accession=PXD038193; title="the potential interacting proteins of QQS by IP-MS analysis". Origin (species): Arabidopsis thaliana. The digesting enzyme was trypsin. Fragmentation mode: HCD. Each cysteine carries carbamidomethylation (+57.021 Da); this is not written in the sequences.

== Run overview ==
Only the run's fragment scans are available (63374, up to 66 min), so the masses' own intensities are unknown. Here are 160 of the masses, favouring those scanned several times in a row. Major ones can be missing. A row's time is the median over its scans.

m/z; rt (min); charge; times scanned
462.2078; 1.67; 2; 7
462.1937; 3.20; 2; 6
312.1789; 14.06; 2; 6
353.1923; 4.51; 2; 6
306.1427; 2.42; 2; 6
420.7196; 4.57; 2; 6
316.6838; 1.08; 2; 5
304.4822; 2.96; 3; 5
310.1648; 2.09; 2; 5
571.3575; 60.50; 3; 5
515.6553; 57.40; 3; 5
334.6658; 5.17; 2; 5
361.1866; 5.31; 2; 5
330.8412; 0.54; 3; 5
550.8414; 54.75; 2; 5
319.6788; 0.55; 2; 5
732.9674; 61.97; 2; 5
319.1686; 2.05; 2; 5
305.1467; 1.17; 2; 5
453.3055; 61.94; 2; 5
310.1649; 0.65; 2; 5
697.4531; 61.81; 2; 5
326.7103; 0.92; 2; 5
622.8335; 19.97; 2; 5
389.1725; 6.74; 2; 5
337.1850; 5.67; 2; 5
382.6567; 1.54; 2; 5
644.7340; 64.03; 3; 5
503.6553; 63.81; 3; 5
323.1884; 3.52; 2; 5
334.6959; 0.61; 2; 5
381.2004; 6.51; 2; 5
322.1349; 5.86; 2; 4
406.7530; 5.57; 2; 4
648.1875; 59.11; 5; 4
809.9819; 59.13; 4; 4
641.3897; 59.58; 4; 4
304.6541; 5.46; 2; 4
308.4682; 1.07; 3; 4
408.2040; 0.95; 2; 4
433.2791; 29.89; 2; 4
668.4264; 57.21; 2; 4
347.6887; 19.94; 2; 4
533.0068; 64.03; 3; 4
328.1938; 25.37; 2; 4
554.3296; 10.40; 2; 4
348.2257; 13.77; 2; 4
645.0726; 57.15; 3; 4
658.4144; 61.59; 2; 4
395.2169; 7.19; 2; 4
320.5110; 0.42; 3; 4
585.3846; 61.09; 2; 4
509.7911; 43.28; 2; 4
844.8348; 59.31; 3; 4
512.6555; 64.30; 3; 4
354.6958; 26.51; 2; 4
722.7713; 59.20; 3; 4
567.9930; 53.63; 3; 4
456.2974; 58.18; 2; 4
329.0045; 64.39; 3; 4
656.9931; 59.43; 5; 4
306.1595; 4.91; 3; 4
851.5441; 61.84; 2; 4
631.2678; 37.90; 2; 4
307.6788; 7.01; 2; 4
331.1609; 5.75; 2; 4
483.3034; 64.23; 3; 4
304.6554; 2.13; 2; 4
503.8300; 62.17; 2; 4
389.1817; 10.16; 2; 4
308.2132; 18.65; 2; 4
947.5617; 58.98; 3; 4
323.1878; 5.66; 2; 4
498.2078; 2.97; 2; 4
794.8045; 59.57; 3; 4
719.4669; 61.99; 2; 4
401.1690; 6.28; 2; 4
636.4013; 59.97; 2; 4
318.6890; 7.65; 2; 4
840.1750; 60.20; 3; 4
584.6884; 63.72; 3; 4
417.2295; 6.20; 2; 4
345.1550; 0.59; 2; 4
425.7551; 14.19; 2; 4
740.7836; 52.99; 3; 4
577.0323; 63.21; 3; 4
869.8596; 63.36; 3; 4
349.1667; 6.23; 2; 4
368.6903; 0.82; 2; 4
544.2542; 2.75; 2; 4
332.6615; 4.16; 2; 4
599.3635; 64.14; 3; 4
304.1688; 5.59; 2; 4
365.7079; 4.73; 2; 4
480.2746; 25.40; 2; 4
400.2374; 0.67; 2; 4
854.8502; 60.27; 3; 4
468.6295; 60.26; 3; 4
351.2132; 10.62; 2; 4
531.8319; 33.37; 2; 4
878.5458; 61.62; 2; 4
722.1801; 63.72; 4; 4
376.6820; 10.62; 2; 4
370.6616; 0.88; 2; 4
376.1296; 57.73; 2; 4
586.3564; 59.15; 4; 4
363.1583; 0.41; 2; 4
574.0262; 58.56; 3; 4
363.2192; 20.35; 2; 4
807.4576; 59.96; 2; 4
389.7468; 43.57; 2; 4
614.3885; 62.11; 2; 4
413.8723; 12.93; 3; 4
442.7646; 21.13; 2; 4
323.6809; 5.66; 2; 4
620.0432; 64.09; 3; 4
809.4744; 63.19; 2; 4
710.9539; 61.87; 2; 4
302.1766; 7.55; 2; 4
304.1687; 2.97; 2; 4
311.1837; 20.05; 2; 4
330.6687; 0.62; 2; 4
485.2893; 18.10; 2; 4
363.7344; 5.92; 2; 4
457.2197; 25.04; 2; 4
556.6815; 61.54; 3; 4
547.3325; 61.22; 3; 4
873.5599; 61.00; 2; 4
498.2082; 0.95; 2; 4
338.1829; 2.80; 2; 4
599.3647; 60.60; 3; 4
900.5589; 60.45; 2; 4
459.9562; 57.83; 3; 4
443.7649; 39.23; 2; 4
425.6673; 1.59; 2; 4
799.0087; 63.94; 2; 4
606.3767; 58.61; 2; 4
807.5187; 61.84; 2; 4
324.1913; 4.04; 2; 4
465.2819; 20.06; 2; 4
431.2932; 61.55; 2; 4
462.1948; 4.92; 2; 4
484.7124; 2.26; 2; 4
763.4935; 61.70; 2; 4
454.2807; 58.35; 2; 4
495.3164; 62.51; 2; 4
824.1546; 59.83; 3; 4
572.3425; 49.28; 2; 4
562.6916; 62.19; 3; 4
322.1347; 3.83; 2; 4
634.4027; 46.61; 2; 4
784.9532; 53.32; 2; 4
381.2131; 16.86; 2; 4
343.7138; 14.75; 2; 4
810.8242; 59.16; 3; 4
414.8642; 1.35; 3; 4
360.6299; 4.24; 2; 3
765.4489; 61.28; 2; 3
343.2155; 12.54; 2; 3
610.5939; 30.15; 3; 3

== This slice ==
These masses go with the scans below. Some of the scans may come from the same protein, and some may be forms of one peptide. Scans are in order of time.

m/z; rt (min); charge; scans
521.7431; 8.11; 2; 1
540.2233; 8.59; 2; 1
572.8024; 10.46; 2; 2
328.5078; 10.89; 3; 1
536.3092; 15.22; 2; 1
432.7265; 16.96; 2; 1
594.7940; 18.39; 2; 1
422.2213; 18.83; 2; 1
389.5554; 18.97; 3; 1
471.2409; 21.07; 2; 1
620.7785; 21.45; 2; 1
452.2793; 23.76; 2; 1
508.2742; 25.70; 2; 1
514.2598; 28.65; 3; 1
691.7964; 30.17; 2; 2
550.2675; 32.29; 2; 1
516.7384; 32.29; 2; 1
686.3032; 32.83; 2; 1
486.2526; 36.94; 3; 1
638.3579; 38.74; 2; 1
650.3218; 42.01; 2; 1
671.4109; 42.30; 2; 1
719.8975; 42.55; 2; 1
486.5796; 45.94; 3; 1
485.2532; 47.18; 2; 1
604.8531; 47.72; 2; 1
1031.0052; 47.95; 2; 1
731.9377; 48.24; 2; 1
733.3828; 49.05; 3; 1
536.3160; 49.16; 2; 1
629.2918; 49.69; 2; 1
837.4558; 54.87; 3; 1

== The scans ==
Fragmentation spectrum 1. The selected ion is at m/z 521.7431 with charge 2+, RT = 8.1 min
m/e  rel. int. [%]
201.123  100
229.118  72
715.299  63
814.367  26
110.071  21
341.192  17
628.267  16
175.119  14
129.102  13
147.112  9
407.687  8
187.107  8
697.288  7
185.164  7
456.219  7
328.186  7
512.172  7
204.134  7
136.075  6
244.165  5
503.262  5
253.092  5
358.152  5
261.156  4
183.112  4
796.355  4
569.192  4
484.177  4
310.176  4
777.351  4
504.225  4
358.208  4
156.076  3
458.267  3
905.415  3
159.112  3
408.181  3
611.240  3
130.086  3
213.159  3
Matched peaks:
147.112	y1 +K
204.134	y2 +G
341.192	y3 +H
456.219	y4 +D
628.267	y6 +GD
715.299	y7 +S
358.152	y7++
814.367	y8 +V
407.687	y8++
229.118	b2 +DL
328.186	b3 +V
129.102	y1-H2O
130.086	y1-NH3
187.107	y2-NH3
611.240	y6-NH3
697.288	y7-H2O
796.355	y8-H2O
310.176	b3-H2O
201.123	a2
185.164	internal LV-CO
213.159	internal LV
253.092	internal DH
110.071	imm H
Peptide: DLVSGDDHGK
Match probability: 0.99
Alternative assignments: nothing close
Protein: Jacalin-related lectin 23 (JAL23, O80948)

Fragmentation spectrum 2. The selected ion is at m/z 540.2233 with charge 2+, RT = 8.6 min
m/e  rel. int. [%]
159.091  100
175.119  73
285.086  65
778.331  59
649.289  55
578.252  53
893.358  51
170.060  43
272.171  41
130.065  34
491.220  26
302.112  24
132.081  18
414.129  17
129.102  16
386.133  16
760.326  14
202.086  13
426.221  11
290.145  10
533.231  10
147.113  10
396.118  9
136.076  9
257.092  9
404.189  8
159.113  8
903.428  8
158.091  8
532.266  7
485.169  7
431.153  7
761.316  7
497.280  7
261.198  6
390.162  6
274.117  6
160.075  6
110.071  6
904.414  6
Matched peaks:
175.119	y1 +R
290.145	y2 +D
404.189	y3 +N
491.220	y4 +S
578.252	y5 +S
649.289	y6 +A
778.331	y7 +E
893.358	y8 +D
302.112	b2 +WD
431.153	b3 +E
158.091	y1-NH3
760.326	y7-H2O
274.117	a2
159.091	imm W
Peptide: WDEASSNDR
Match probability: 0.99
Alternative assignments: nothing close
Protein: Protein RISC-INTERACTING CLEARING 3'-5' EXORIBONUCLEASE 1 (RICE1, Q9SF21)

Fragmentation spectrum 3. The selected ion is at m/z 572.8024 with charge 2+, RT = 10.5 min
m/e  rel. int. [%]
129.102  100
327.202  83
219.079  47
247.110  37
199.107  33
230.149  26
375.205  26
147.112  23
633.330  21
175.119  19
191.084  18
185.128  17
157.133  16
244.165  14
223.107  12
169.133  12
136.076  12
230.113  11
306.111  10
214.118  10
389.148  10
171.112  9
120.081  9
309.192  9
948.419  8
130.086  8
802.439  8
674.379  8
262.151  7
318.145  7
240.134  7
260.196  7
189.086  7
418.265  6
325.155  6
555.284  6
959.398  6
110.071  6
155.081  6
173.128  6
Matched peaks:
147.112	y1 +K
260.196	y2 +I
418.265	y4 +SA
674.379	y6 +QQ
802.439	y7 +Q
129.102	y1-H2O
130.086	y1-NH3
Peptide: [Acetyl]-ATQQQQSAIK
Match probability: 0.90
Alternative assignments: nothing close
Protein: SUMO-activating enzyme subunit 2 (SAE2, Q9SJT1)

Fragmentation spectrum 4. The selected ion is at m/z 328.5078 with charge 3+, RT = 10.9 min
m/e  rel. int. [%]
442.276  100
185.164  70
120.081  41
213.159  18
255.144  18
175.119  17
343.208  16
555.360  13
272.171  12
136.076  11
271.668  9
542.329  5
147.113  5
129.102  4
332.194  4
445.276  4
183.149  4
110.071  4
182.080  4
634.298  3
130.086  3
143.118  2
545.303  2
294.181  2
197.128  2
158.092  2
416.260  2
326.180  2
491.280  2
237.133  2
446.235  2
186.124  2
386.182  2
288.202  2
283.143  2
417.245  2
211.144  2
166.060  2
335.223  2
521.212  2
Matched peaks:
175.119	y1 +R
521.212	y4 +EGC
634.298	y5 +I
386.182	y6++ +H
213.159	b2 +LV
158.092	y1-NH3
185.164	a2
110.071	imm H
Peptide: LVHIEGCR
Match probability: 0.95
Alternative assignments: nothing close
Protein: Protein REDUCED CHLOROPLAST COVERAGE 1 (REC1, F4HS99)

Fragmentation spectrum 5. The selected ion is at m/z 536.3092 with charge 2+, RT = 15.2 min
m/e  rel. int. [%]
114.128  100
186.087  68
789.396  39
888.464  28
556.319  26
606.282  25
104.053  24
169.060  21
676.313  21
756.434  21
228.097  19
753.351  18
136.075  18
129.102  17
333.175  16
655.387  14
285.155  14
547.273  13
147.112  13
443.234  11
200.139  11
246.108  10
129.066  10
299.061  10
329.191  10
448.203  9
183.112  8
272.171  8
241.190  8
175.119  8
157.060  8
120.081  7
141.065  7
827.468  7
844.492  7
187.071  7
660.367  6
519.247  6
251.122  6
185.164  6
Matched peaks:
147.112	y1 +K
660.367	y7
844.492	y9 +IA
129.102	y1-H2O
827.468	y9-NH3
200.139	a2
Peptide: QVIAAAVASNK
Match probability: 0.90
Alternative assignments: nothing close
Protein: OVARIAN TUMOR DOMAIN-containing deubiquitinating enzyme 2 (OTU2, Q9LPT6)
Probable co-eluting peptide: GQVLEVDGEK, 2+, precursor 537.28. Ions: b2 186.087, b3 285.155, y3 333.175, y4 448.203, y5 547.273, y6 676.313, y7 789.396, y8 888.464

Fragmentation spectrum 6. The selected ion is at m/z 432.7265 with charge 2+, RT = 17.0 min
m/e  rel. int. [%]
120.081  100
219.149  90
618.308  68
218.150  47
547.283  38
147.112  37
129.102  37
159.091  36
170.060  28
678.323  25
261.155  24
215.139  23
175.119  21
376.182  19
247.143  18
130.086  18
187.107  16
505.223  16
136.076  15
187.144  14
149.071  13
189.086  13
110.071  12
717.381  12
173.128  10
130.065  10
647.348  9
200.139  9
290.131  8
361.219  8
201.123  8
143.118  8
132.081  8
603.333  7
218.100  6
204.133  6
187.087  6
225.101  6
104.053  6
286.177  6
Matched peaks:
147.112	y1 +K
204.133	y2 +G
261.155	y3 +G
376.182	y4 +D
505.223	y5 +E
618.308	y6 +I
717.381	y7 +V
247.143	b2 +FV
129.102	y1-H2O
130.086	y1-NH3
187.107	y2-NH3
219.149	a2
120.081	imm F
Peptide: FVIEDGGK
Match probability: 0.99
Alternative assignments: nothing close
Protein: Jacalin-related lectin 23 (JAL23, O80948)

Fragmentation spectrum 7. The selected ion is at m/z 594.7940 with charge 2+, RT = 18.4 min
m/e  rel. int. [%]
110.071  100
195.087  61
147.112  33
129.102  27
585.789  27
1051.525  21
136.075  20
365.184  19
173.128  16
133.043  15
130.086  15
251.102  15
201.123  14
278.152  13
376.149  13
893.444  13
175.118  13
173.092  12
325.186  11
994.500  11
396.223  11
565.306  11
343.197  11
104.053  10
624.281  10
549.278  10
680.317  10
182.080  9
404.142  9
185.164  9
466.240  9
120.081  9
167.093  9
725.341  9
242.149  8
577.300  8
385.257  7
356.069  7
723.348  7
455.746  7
Matched peaks:
147.112	y1 +K
278.152	y2 +M
365.184	y3 +S
624.281	y5 +CV
723.348	y6 +V
893.444	y8 +GI
994.500	y9 +T
1051.525	y10 +G
195.087	b2 +HG
466.240	b5 +TGI
565.306	b6 +V
725.341	b7 +C
129.102	y1-H2O
130.086	y1-NH3
167.093	a2
585.789	parent-H2O++
104.053	imm M
110.071	imm H
133.043	imm C(cam)
Peptide: HGTGIVCVSMK
Match probability: 0.99
Alternative assignments: nothing close
Protein: Monofunctional riboflavin biosynthesis protein RIBA 2, chloroplastic (RIBA2, Q6NLQ7) (or a close relative)

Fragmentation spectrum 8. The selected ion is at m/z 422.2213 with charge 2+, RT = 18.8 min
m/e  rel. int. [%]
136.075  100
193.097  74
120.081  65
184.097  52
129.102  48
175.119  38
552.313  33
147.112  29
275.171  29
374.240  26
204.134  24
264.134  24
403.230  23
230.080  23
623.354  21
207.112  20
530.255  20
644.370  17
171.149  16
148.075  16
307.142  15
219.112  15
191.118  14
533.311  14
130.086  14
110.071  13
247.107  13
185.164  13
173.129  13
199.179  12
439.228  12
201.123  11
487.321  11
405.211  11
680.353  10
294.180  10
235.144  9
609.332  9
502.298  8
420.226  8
Matched peaks:
147.112	y1 +K
204.134	y2 +G
552.313	y5 +YKG
609.332	y6 +G
129.102	y1-H2O
130.086	y1-NH3
207.112	a2
264.134	a3
120.081	imm F
136.075	imm Y
Peptide: FSGYKGGK
Match probability: 0.70
Alternative assignments: nothing close
Protein: Jacalin-related lectin 23 (JAL23, O80948), if the peptide is right

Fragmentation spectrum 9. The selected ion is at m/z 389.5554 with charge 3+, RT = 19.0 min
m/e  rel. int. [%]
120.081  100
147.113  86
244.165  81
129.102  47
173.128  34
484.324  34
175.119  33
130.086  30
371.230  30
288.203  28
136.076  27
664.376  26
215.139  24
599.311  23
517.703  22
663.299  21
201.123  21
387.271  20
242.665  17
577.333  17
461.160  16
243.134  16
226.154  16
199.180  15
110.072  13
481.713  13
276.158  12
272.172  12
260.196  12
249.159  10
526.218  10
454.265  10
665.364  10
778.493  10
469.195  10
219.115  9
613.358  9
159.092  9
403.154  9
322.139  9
Matched peaks:
175.119	y1 +R
288.203	y2 +L
387.271	y3 +V
484.324	y4 +P
242.665	y4++
226.154	b2 +KP
454.265	b4 +DL
Peptide: KPDLNDPVLR
Match probability: 0.99
Alternative assignments: nothing close
Protein: Cytochrome b6-f complex subunit 4 (petD, P56774)

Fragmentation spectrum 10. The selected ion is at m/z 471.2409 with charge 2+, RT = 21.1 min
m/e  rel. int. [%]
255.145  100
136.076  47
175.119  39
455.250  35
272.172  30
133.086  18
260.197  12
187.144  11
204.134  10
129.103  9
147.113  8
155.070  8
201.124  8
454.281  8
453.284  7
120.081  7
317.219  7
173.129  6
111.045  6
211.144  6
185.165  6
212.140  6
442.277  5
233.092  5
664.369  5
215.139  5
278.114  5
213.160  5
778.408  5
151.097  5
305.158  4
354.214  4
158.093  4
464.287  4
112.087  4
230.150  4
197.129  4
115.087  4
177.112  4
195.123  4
Matched peaks:
147.113	y1 +K
204.134	y2 +G
317.219	y3 +L
464.287	y4 +F
664.369	y6 +EA
778.408	y7 +N
278.114	b2 +YN
129.103	y1-H2O
120.081	imm F
136.076	imm Y
Peptide: YNEAFLGK
Match probability: 0.99
Alternative assignments: nothing close
Protein: OVARIAN TUMOR DOMAIN-containing deubiquitinating enzyme 2 (OTU2, Q9LPT6)

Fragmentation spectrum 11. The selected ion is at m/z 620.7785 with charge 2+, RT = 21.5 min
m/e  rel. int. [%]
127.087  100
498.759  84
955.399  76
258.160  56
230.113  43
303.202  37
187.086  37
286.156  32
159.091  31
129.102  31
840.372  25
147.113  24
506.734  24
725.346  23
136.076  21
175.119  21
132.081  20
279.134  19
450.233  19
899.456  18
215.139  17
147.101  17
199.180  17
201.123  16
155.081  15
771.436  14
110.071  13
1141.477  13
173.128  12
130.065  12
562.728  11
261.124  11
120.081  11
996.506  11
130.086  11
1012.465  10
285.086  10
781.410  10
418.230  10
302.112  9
Matched peaks:
147.113	y1 +K
303.202	y3 +GV
418.230	y4 +D
725.346	y7 +GSY
840.372	y8 +D
955.399	y9 +D
1141.477	y10 +W
286.156	b2 +VW
129.102	y1-H2O
130.086	y1-NH3
562.728	y10-NH3++
258.160	a2
136.076	imm Y
159.091	imm W
Peptide: VWDDGSYDGVK
Match probability: 0.99
Alternative assignments: nothing close
Protein: Jacalin-related lectin 23 (JAL23, O80948)

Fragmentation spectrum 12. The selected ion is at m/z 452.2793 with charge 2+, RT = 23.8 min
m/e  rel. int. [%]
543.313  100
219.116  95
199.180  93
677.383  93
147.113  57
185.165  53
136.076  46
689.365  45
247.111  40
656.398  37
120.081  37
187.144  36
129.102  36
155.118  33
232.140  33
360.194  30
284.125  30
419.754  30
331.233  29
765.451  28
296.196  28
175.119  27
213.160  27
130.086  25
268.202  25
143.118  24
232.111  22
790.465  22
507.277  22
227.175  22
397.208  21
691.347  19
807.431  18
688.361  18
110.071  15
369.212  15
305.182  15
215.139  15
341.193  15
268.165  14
Matched peaks:
147.113	y1 +K
305.182	y3 +GT
507.277	y5 +TT
677.383	y7 +GI
790.465	y8 +L
227.175	b2 +LL
656.398	b7
129.102	y1-H2O
130.086	y1-NH3
199.180	a2
Peptide: LLGITTGTK
Match probability: 0.99
Alternative assignments: nothing close
Protein: Jacalin-related lectin 23 (JAL23, O80948) (or a close relative)

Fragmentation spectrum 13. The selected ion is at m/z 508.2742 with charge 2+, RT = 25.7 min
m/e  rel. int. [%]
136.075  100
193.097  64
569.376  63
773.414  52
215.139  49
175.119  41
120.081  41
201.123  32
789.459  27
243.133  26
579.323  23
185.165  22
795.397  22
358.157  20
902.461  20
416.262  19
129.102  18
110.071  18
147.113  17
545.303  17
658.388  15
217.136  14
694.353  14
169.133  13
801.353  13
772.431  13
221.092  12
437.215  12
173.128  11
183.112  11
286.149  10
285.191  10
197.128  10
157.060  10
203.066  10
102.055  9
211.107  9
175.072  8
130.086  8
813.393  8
Matched peaks:
175.119	y1 +R
416.262	y4 +AGL
545.303	y5 +E
658.388	y6 +L
773.414	y7 +D
902.461	y8 +E
243.133	b2 +LE
358.157	b3 +D
215.139	a2
102.055	imm E
Peptide: LEDLEAGLR
Match probability: 0.99
Alternative assignments: nothing close
Protein: AAA-type ATPase family protein / ankyrin repeat family protein (At3g24530, Q9C5C7)

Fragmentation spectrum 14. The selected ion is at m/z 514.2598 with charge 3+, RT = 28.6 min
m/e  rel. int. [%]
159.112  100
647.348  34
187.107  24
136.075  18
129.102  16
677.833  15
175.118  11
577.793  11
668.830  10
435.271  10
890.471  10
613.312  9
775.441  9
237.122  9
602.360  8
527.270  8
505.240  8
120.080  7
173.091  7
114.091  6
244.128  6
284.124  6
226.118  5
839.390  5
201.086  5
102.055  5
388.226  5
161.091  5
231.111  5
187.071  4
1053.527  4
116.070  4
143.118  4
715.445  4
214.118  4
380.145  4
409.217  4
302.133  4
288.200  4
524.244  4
Matched peaks:
175.118	y1 +R
435.271	y3 +IF
647.348	y5 +PD
775.441	y6 +K
388.226	y6++
890.471	y7 +D
1053.527	y8 +Y
527.270	y8++
577.793	y9++ +T
613.312	y10++ +A
677.833	y11++ +E
187.107	b2 +SV
668.830	y11-H2O++
159.112	a2
173.091	internal AT
201.086	internal EA
244.128	internal DK
284.124	internal EAT-H2O
302.133	internal EAT
380.145	internal TYD
102.055	imm E
120.080	imm F
136.075	imm Y
Peptide: SVEATYDKPDIFR
Match probability: 0.99
Alternative assignments: nothing close
Protein: Jacalin-related lectin 23 (JAL23, O80948)

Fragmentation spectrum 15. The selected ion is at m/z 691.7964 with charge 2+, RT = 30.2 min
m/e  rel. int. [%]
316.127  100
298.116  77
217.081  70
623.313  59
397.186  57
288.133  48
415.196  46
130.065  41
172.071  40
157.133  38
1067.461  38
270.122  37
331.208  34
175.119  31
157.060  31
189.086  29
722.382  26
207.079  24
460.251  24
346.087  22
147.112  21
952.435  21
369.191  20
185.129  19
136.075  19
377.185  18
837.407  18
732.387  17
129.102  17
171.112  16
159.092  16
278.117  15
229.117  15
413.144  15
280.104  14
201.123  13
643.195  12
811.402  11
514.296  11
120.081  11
Matched peaks:
175.119	y1 +R
331.208	y3 +GV
460.251	y4 +E
623.313	y5 +Y
722.382	y6 +V
837.407	y7 +D
952.435	y8 +D
1067.461	y9 +D
316.127	b2 +EW
298.116	b2-H2O
413.144	b3-H2O
643.195	b5-H2O
288.133	a2
346.087	internal DDD
136.075	imm Y
159.092	imm W
Peptide: EWDDDVYEGVR
Match probability: 0.99
Alternative assignments: nothing close
Protein: Jacalin-related lectin 23 (JAL23, O80948) (or a close relative)

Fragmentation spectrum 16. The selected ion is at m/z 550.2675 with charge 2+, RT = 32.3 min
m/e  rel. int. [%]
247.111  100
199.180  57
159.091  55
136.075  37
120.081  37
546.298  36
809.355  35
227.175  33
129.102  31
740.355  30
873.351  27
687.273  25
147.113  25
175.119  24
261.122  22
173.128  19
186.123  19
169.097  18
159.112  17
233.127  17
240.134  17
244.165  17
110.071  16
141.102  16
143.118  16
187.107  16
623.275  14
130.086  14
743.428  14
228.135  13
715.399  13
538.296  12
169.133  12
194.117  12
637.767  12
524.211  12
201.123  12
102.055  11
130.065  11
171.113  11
Matched peaks:
175.119	y1 +R
524.211	y4 +DM[Oxidation]S
687.273	y5 +Y
873.351	y6 +W
227.175	b2 +IL
623.275	y5-CH4SO
809.355	y6-CH4SO
199.180	a2
136.075	imm Y
159.091	imm W
Peptide: ILWYDM[Oxidation]SR
Match probability: 0.99
Alternative assignments: nothing close
Protein: Protein RISC-INTERACTING CLEARING 3'-5' EXORIBONUCLEASE 1 (RICE1, Q9SF21)

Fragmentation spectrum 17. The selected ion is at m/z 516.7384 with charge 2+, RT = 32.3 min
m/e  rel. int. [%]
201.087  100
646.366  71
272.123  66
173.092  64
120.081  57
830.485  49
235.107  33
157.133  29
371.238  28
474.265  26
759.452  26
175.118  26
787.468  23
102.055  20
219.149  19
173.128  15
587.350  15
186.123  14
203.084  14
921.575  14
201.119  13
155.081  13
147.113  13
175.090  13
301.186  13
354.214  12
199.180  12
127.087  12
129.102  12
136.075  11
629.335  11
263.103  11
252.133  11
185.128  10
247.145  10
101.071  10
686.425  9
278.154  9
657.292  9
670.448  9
Matched peaks:
147.113	y1 +K
278.154	y2 +M
657.292	y5 +YTD
263.103	b2 +DF
129.102	y1-H2O
235.107	a2
120.081	imm F
136.075	imm Y
Peptide: DFLYTDMK
Match probability: 0.95
Alternative assignments: nothing close
Protein: Putative ion channel POLLUX-like 1 (At5g02940, Q8VZM7)

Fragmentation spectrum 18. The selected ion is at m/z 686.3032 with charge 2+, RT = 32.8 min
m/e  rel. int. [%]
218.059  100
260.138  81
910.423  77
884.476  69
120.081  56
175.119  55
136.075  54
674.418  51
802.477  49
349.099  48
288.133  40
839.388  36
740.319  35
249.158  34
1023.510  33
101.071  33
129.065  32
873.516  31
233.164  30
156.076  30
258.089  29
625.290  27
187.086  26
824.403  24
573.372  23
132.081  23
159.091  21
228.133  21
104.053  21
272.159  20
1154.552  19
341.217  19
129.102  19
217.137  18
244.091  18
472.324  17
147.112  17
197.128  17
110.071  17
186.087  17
Matched peaks:
175.119	y1 +R
625.290	y5
740.319	y6 +D
839.388	y7 +V
910.423	y8 +A
1023.510	y9 +I
1154.552	y10 +M
218.059	b2 +GC
349.099	b3 +M
104.053	imm M
120.081	imm F
Peptide: GCMIAVDESSFR
Match probability: 0.99
Alternative assignments: nothing close
Protein: Phytochrome B (PHYB, P14713)

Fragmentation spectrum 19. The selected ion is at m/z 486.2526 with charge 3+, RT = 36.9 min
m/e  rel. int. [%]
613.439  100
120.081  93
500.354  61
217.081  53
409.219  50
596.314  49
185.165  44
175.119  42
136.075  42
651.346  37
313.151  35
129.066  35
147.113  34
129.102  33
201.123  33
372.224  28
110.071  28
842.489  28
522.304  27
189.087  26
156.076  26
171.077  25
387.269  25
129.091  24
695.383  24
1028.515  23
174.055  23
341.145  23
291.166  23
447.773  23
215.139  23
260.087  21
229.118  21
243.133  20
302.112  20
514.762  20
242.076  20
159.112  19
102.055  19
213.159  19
Matched peaks:
147.113	y1 +K
596.314	y6
695.383	y7 +V
1028.515	y10 +GEF
514.762	y10++
217.081	b2 +TD
129.102	y1-H2O
189.087	a2
102.055	imm E
110.071	imm H
120.081	imm F
Peptide: TDLVGEFVGHTGPK
Match probability: 0.90
Alternative assignments: nothing close
Protein: AAA-type ATPase family protein / ankyrin repeat family protein (At3g24530, Q9C5C7)

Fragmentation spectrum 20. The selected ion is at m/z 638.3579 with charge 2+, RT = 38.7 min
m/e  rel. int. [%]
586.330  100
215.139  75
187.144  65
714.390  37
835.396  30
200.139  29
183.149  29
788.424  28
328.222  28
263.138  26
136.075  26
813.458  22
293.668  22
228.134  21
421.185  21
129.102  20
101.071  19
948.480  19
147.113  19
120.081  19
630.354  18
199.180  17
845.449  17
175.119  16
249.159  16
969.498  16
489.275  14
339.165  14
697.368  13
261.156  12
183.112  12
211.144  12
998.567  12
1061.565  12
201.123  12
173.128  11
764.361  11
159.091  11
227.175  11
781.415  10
Matched peaks:
147.113	y1 +K
261.156	y2 +N
421.185	y3 +C
764.361	y6 +ETI
835.396	y7 +A
948.480	y8 +L
1061.565	y9 +L
215.139	b2 +TL
328.222	b3 +L
129.102	y1-H2O
187.144	a2
Peptide: TLLLAETICNK
Match probability: 0.90
Alternative assignments: nothing close
Protein: Putative ion channel POLLUX-like 1 (At5g02940, Q8VZM7)

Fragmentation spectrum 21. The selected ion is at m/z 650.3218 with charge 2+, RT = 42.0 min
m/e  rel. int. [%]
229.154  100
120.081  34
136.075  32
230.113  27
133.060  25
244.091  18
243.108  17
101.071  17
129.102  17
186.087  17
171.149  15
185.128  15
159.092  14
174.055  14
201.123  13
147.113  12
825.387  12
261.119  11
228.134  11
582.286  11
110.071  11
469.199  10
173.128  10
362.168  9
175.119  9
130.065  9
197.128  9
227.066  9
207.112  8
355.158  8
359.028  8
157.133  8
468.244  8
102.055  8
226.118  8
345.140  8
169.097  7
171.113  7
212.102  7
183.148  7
Matched peaks:
133.060	y1 +N
261.119	y2 +Q
362.168	y3 +T
212.102	b2 +NP
469.199	b4 +QE
582.286	b5 +L
825.387	b7 +WG
243.108	y2-H2O
244.091	y2-NH3
345.140	y3-NH3
355.158	internal PQE
468.244	internal PQEL
101.071	imm Q
102.055	imm E
159.092	imm W
Peptide: NPQELWGLTQN
Match probability: 0.99
Alternative assignments: nothing close
Protein: SUMO-activating enzyme subunit 2 (SAE2, Q9SJT1)

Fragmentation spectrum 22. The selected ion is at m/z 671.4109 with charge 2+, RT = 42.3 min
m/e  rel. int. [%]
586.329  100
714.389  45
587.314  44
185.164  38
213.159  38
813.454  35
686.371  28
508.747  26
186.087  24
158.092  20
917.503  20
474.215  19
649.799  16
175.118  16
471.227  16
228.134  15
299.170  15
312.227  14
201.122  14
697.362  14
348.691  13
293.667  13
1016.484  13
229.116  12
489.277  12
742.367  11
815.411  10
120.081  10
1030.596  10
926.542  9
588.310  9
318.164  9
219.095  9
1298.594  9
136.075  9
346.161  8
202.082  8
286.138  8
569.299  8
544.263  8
Matched peaks:
917.503	y11
1030.596	y12 +I
213.159	b2 +VI
312.227	b3 +V
185.164	a2
Peptide: VIVIGGGIAGSLASK
Match probability: 0.60
Alternative assignments: nothing close
Protein: FAD/NAD(P)-binding domain-containing protein (At3g44190, A0A654FCJ9), if the peptide is right

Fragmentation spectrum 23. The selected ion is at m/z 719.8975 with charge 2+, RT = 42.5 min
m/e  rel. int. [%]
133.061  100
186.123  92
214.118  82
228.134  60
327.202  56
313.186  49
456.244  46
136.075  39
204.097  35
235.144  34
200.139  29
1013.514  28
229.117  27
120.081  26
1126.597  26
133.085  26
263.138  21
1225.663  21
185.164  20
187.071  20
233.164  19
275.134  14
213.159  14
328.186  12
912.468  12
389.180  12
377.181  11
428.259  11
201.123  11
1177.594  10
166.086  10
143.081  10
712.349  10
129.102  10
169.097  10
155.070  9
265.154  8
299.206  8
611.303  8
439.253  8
Matched peaks:
611.303	y5
712.349	y6 +T
912.468	y8 +SL
1013.514	y9 +T
1126.597	y10 +I
1225.663	y11 +V
214.118	b2 +NV
313.186	b3 +V
129.102	y1-H2O
186.123	a2
120.081	imm F
Peptide: NVVITSLTFETSK
Match probability: 0.90
Alternative assignments: nothing close
Protein: Jacalin-related lectin 23 (JAL23, O80948)

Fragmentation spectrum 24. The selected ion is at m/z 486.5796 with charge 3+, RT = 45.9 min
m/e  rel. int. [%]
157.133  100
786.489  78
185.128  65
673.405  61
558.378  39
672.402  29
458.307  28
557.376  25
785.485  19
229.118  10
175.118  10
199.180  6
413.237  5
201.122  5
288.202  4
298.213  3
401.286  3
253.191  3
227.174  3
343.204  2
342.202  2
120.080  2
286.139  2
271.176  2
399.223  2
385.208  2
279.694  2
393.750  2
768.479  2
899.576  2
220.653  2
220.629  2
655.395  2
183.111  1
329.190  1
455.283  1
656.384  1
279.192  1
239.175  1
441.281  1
Matched peaks: no assignments
Peptide: none found

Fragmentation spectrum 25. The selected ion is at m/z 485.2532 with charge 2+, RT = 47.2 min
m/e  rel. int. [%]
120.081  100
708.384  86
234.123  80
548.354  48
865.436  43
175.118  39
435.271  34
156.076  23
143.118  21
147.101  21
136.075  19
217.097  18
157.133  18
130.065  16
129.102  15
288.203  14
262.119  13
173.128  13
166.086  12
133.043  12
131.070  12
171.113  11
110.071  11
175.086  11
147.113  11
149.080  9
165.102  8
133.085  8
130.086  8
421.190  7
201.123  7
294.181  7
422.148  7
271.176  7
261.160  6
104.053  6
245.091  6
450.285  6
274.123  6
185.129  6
Matched peaks:
175.118	y1 +R
288.203	y2 +L
435.271	y3 +F
548.354	y4 +L
708.384	y5 +C
262.119	b2 +NF
422.148	b3 +C
271.176	y2-NH3
245.091	b2-NH3
234.123	a2
261.160	internal LF
274.123	internal CL
421.190	internal FCL
120.081	imm F
133.043	imm C(cam)
Peptide: NFCLFLR
Match probability: 0.99
Alternative assignments: nothing close
Protein: Protein RISC-INTERACTING CLEARING 3'-5' EXORIBONUCLEASE 1 (RICE1, Q9SF21)

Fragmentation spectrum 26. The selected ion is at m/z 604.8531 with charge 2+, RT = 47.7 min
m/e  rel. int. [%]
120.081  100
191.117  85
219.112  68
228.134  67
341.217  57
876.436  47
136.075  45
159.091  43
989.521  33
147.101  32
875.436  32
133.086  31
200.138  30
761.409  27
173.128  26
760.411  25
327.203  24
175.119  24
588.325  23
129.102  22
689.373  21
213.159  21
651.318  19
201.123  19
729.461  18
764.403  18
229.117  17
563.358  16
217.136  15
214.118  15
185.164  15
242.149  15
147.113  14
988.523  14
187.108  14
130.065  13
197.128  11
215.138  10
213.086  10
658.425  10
Matched peaks:
175.119	y1 +R
658.425	y6
729.461	y7 +A
Peptide: PGPDIAIISLGR
Match probability: 0.65
Alternative assignments: nothing close
Protein: FAD/NAD(P)-binding domain-containing protein (At3g44190, A0A654FCJ9), if the peptide is right

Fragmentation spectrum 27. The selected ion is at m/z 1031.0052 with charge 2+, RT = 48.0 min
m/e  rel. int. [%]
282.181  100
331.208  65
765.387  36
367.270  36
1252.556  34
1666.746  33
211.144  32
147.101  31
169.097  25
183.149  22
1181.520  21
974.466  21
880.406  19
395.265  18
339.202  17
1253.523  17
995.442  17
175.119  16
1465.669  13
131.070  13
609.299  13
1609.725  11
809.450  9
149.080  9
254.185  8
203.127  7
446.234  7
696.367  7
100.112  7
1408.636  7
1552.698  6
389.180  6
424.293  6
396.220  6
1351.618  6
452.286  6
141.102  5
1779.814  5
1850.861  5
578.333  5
Matched peaks:
175.119	y1 +R
331.208	y3 +GV
446.234	y4 +D
609.299	y5 +Y
765.387	y7 +GV
880.406	y8 +D
995.442	y9 +D
1181.520	y10 +W
1252.556	y11 +A
1351.618	y12 +V
1408.636	y13 +G
1465.669	y14 +G
1552.698	y15 +S
1609.725	y16 +G
1666.746	y17 +G
1779.814	y18 +I
1850.861	y19 +A
974.466	y20++ +P
211.144	b2 +LP
282.181	b3 +A
395.265	b4 +I
452.286	b5 +G
809.450	b10
578.333	b7-H2O
183.149	a2
254.185	a3
367.270	a4
424.293	a5
141.102	internal PA-CO
169.097	internal PA
339.202	internal PAIG
Peptide: LPAIGGSGGVAWDDGVYDGVR
Match probability: 0.99
Alternative assignments: nothing close
Protein: Jacalin-related lectin 23 (JAL23, O80948)

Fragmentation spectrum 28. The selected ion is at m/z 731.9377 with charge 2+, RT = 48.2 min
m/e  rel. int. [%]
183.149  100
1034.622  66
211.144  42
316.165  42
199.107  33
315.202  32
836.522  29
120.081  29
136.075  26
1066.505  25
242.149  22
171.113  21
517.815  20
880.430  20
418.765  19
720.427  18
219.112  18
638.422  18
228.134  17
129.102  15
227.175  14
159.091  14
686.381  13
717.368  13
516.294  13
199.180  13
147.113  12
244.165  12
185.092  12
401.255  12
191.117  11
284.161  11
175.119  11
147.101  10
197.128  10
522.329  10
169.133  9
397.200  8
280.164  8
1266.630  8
Matched peaks:
147.113	y1 +K
315.202	y3 +PA
638.422	y6 +PII
836.522	y8 +PT
418.765	y8++
1034.622	y10 +PT
517.815	y10++
219.112	b2 +FA
316.165	b3 +P
129.102	y1-H2O
191.117	a2
522.329	internal PTPII
120.081	imm F
Peptide: FAPIPTPTPIIPAK
Match probability: 0.99
Alternative assignments: nothing close
Protein: Jacalin-related lectin 23 (JAL23, O80948)

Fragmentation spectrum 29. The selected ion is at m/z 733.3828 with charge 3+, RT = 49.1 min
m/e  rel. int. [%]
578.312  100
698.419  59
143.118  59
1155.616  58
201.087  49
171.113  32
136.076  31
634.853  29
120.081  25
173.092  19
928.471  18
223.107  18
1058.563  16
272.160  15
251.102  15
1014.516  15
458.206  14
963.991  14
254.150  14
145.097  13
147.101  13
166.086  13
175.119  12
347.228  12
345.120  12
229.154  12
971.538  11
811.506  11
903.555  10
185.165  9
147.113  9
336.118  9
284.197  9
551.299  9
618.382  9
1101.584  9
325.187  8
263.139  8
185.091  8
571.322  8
Matched peaks:
147.113	y1 +K
347.228	y3 +SL
618.382	y6 +GTI
903.555	y9 +ATL
928.471	y18++
963.991	y19++ +A
1014.516	y20++ +T
171.113	b2 +GL
272.160	b3 +T
254.150	b3-H2O
325.187	b4-H2O
143.118	a2
Peptide: GLTADENTAAHDVATLGTISLK
Match probability: 0.90
Alternative assignments: nothing close
Protein: Protein REDUCED CHLOROPLAST COVERAGE 1 (REC1, F4HS99)

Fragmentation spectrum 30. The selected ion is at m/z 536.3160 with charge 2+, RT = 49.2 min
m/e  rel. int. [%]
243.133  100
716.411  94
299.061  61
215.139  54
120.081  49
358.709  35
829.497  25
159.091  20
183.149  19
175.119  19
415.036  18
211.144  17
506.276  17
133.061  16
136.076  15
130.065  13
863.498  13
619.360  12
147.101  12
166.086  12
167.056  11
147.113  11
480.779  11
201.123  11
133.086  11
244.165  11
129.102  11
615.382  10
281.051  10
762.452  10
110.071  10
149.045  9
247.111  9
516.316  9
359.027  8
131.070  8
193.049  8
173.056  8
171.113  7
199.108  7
Matched peaks:
175.119	y1 +R
506.276	y4 +MVT
619.360	y5 +L
716.411	y6 +P
358.709	y6++
829.497	y7 +L
243.133	b2 +LE
215.139	a2
183.149	internal LP-CO
201.123	internal VT
211.144	internal LP
Peptide: LELPLMVTR
Match probability: 0.99
Alternative assignments: nothing close
Protein: Monofunctional riboflavin biosynthesis protein RIBA 2, chloroplastic (RIBA2, Q6NLQ7)

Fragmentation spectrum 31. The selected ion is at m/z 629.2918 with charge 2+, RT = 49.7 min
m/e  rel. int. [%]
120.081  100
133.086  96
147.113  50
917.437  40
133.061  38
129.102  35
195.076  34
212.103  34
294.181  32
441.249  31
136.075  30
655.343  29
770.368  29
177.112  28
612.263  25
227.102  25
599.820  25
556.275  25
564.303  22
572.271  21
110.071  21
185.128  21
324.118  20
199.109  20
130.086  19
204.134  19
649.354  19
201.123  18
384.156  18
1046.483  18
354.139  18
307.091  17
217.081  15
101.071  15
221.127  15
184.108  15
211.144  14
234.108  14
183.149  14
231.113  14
Matched peaks:
147.113	y1 +K
294.181	y2 +F
441.249	y3 +F
556.275	y4 +D
655.343	y5 +V
770.368	y6 +D
917.437	y7 +F
1046.483	y8 +E
572.271	y9++ +P
212.103	b2 +NP
129.102	y1-H2O
130.086	y1-NH3
195.076	b2-NH3
324.118	b3-NH3
184.108	a2
199.109	internal PE-CO
227.102	internal PE
120.081	imm F
Peptide: NPEFDVDFFK
Match probability: 0.99
Alternative assignments: nothing close
Protein: SUMO-activating enzyme subunit 2 (SAE2, Q9SJT1)

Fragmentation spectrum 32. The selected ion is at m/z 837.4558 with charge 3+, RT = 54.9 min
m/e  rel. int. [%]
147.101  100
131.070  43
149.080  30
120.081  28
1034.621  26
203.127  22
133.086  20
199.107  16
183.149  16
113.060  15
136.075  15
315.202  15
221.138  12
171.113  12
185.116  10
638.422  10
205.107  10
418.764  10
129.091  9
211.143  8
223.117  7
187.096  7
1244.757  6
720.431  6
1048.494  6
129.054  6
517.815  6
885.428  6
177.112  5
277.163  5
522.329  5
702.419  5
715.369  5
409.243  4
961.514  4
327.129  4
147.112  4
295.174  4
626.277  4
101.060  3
Compared with scan 28, the neutral mass is about 1047.48 Da heavier. The peaks in common include scan 28's y1, y3, y6, y8++, y10 and y10++.
Matched peaks:
147.112	y1 +K
315.202	y3 +PA
638.422	y6 +PII
418.764	y8++ +PT
1034.621	y10 +PT
517.815	y10++
1244.757	y12 +PI
885.428	b10
1048.494	b11 +Y
327.129	b4-H2O
626.277	b7-H2O
409.243	internal PIPT
522.329	internal PTPII
120.081	imm F
136.075	imm Y
Peptide: EGSAIDALGAYFAPIPTPTPIIPAK
Match probability: 0.90
Alternative assignments: nothing close
Protein: Jacalin-related lectin 23 (JAL23, O80948)

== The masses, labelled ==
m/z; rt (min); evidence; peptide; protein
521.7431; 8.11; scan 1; DLVSGDDHGK; JAL23
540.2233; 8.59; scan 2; WDEASSNDR; RICE1
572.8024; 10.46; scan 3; [Acetyl]-ATQQQQSAIK; SAE2
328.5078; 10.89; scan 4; LVHIEGCR; REC1
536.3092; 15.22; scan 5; QVIAAAVASNK; OTU2
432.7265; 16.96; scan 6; FVIEDGGK; JAL23
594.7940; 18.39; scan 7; HGTGIVCVSMK; RIBA2 (or a close relative)
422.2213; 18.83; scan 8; FSGYKGGK (uncertain); JAL23, if the peptide is right
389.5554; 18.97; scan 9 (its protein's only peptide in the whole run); KPDLNDPVLR; petD (rests on one peptide)
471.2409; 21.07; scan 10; YNEAFLGK; OTU2
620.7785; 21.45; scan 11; VWDDGSYDGVK; JAL23
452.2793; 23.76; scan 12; LLGITTGTK; JAL23 (or a close relative)
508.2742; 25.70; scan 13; LEDLEAGLR; AAA-type ATPase family protein / ankyrin repeat family protein (Q9C5C7)
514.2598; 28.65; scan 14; SVEATYDKPDIFR; JAL23
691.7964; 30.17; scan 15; EWDDDVYEGVR; JAL23 (or a close relative)
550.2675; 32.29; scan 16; ILWYDM[Oxidation]SR; RICE1
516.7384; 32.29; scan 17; DFLYTDMK; At5g02940
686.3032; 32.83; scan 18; GCMIAVDESSFR; PHYB
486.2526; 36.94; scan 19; TDLVGEFVGHTGPK; AAA-type ATPase family protein / ankyrin repeat family protein (Q9C5C7)
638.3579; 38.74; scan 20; TLLLAETICNK; At5g02940
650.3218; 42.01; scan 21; NPQELWGLTQN; SAE2
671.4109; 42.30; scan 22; VIVIGGGIAGSLASK (uncertain); FAD/NAD(P)-binding domain-containing protein (A0A654FCJ9), if the peptide is right
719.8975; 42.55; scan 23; NVVITSLTFETSK; JAL23
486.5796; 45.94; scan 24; unknown; -
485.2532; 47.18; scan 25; NFCLFLR; RICE1
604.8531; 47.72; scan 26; PGPDIAIISLGR (uncertain); FAD/NAD(P)-binding domain-containing protein (A0A654FCJ9), if the peptide is right
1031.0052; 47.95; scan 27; LPAIGGSGGVAWDDGVYDGVR; JAL23
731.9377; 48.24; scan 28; FAPIPTPTPIIPAK; JAL23
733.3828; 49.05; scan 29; GLTADENTAAHDVATLGTISLK; REC1
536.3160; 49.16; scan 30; LELPLMVTR; RIBA2
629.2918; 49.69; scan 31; NPEFDVDFFK; SAE2
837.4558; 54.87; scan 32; EGSAIDALGAYFAPIPTPTPIIPAK; JAL23

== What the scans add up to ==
- Scans 1, 6, 11, 12, 14, 15, 23, 27, 28 and 32: 10 peptides of Jacalin-related lectin 23 (JAL23, O80948). These scans cover residues 18-28, 115-131, 175-185, 234-259, 289-313, 315-335 and 358-367 of its 459 residues. 2 of the peptides could also come from a close relative. Scan 8 may belong here too.
- Scans 2, 16 and 25: 3 peptides of Protein RISC-INTERACTING CLEARING 3'-5' EXORIBONUCLEASE 1 (RICE1, Q9SF21). These scans cover residues 77-83, 157-164 and 172-180 of its 200 residues.
- Scans 3, 21 and 31: 3 peptides of SUMO-activating enzyme subunit 2 (SAE2, Q9SJT1). These scans cover residues 2-11, 93-102 and 302-312 of its 700 residues.
- Scans 4 and 29: 2 peptides of Protein REDUCED CHLOROPLAST COVERAGE 1 (REC1, F4HS99). These scans cover residues 222-229 and 435-456 of its 1797 residues.
- Scans 5 and 10: 2 peptides of OVARIAN TUMOR DOMAIN-containing deubiquitinating enzyme 2 (OTU2, Q9LPT6). These scans cover residues 37-47 and 50-57 of its 208 residues.
- Scans 7 and 30: 2 peptides of Monofunctional riboflavin biosynthesis protein RIBA 2, chloroplastic (RIBA2, Q6NLQ7). These scans cover residues 154-164 and 171-179 of its 476 residues. 1 of the peptides could also come from a close relative.
- Scans 13 and 19: 2 peptides of AAA-type ATPase family protein / ankyrin repeat family protein (At3g24530, Q9C5C7). These scans cover residues 286-299 and 469-477 of its 481 residues.
- Scans 17 and 20: 2 peptides of Putative ion channel POLLUX-like 1 (At5g02940, Q8VZM7). These scans cover residues 497-504 and 665-675 of its 813 residues.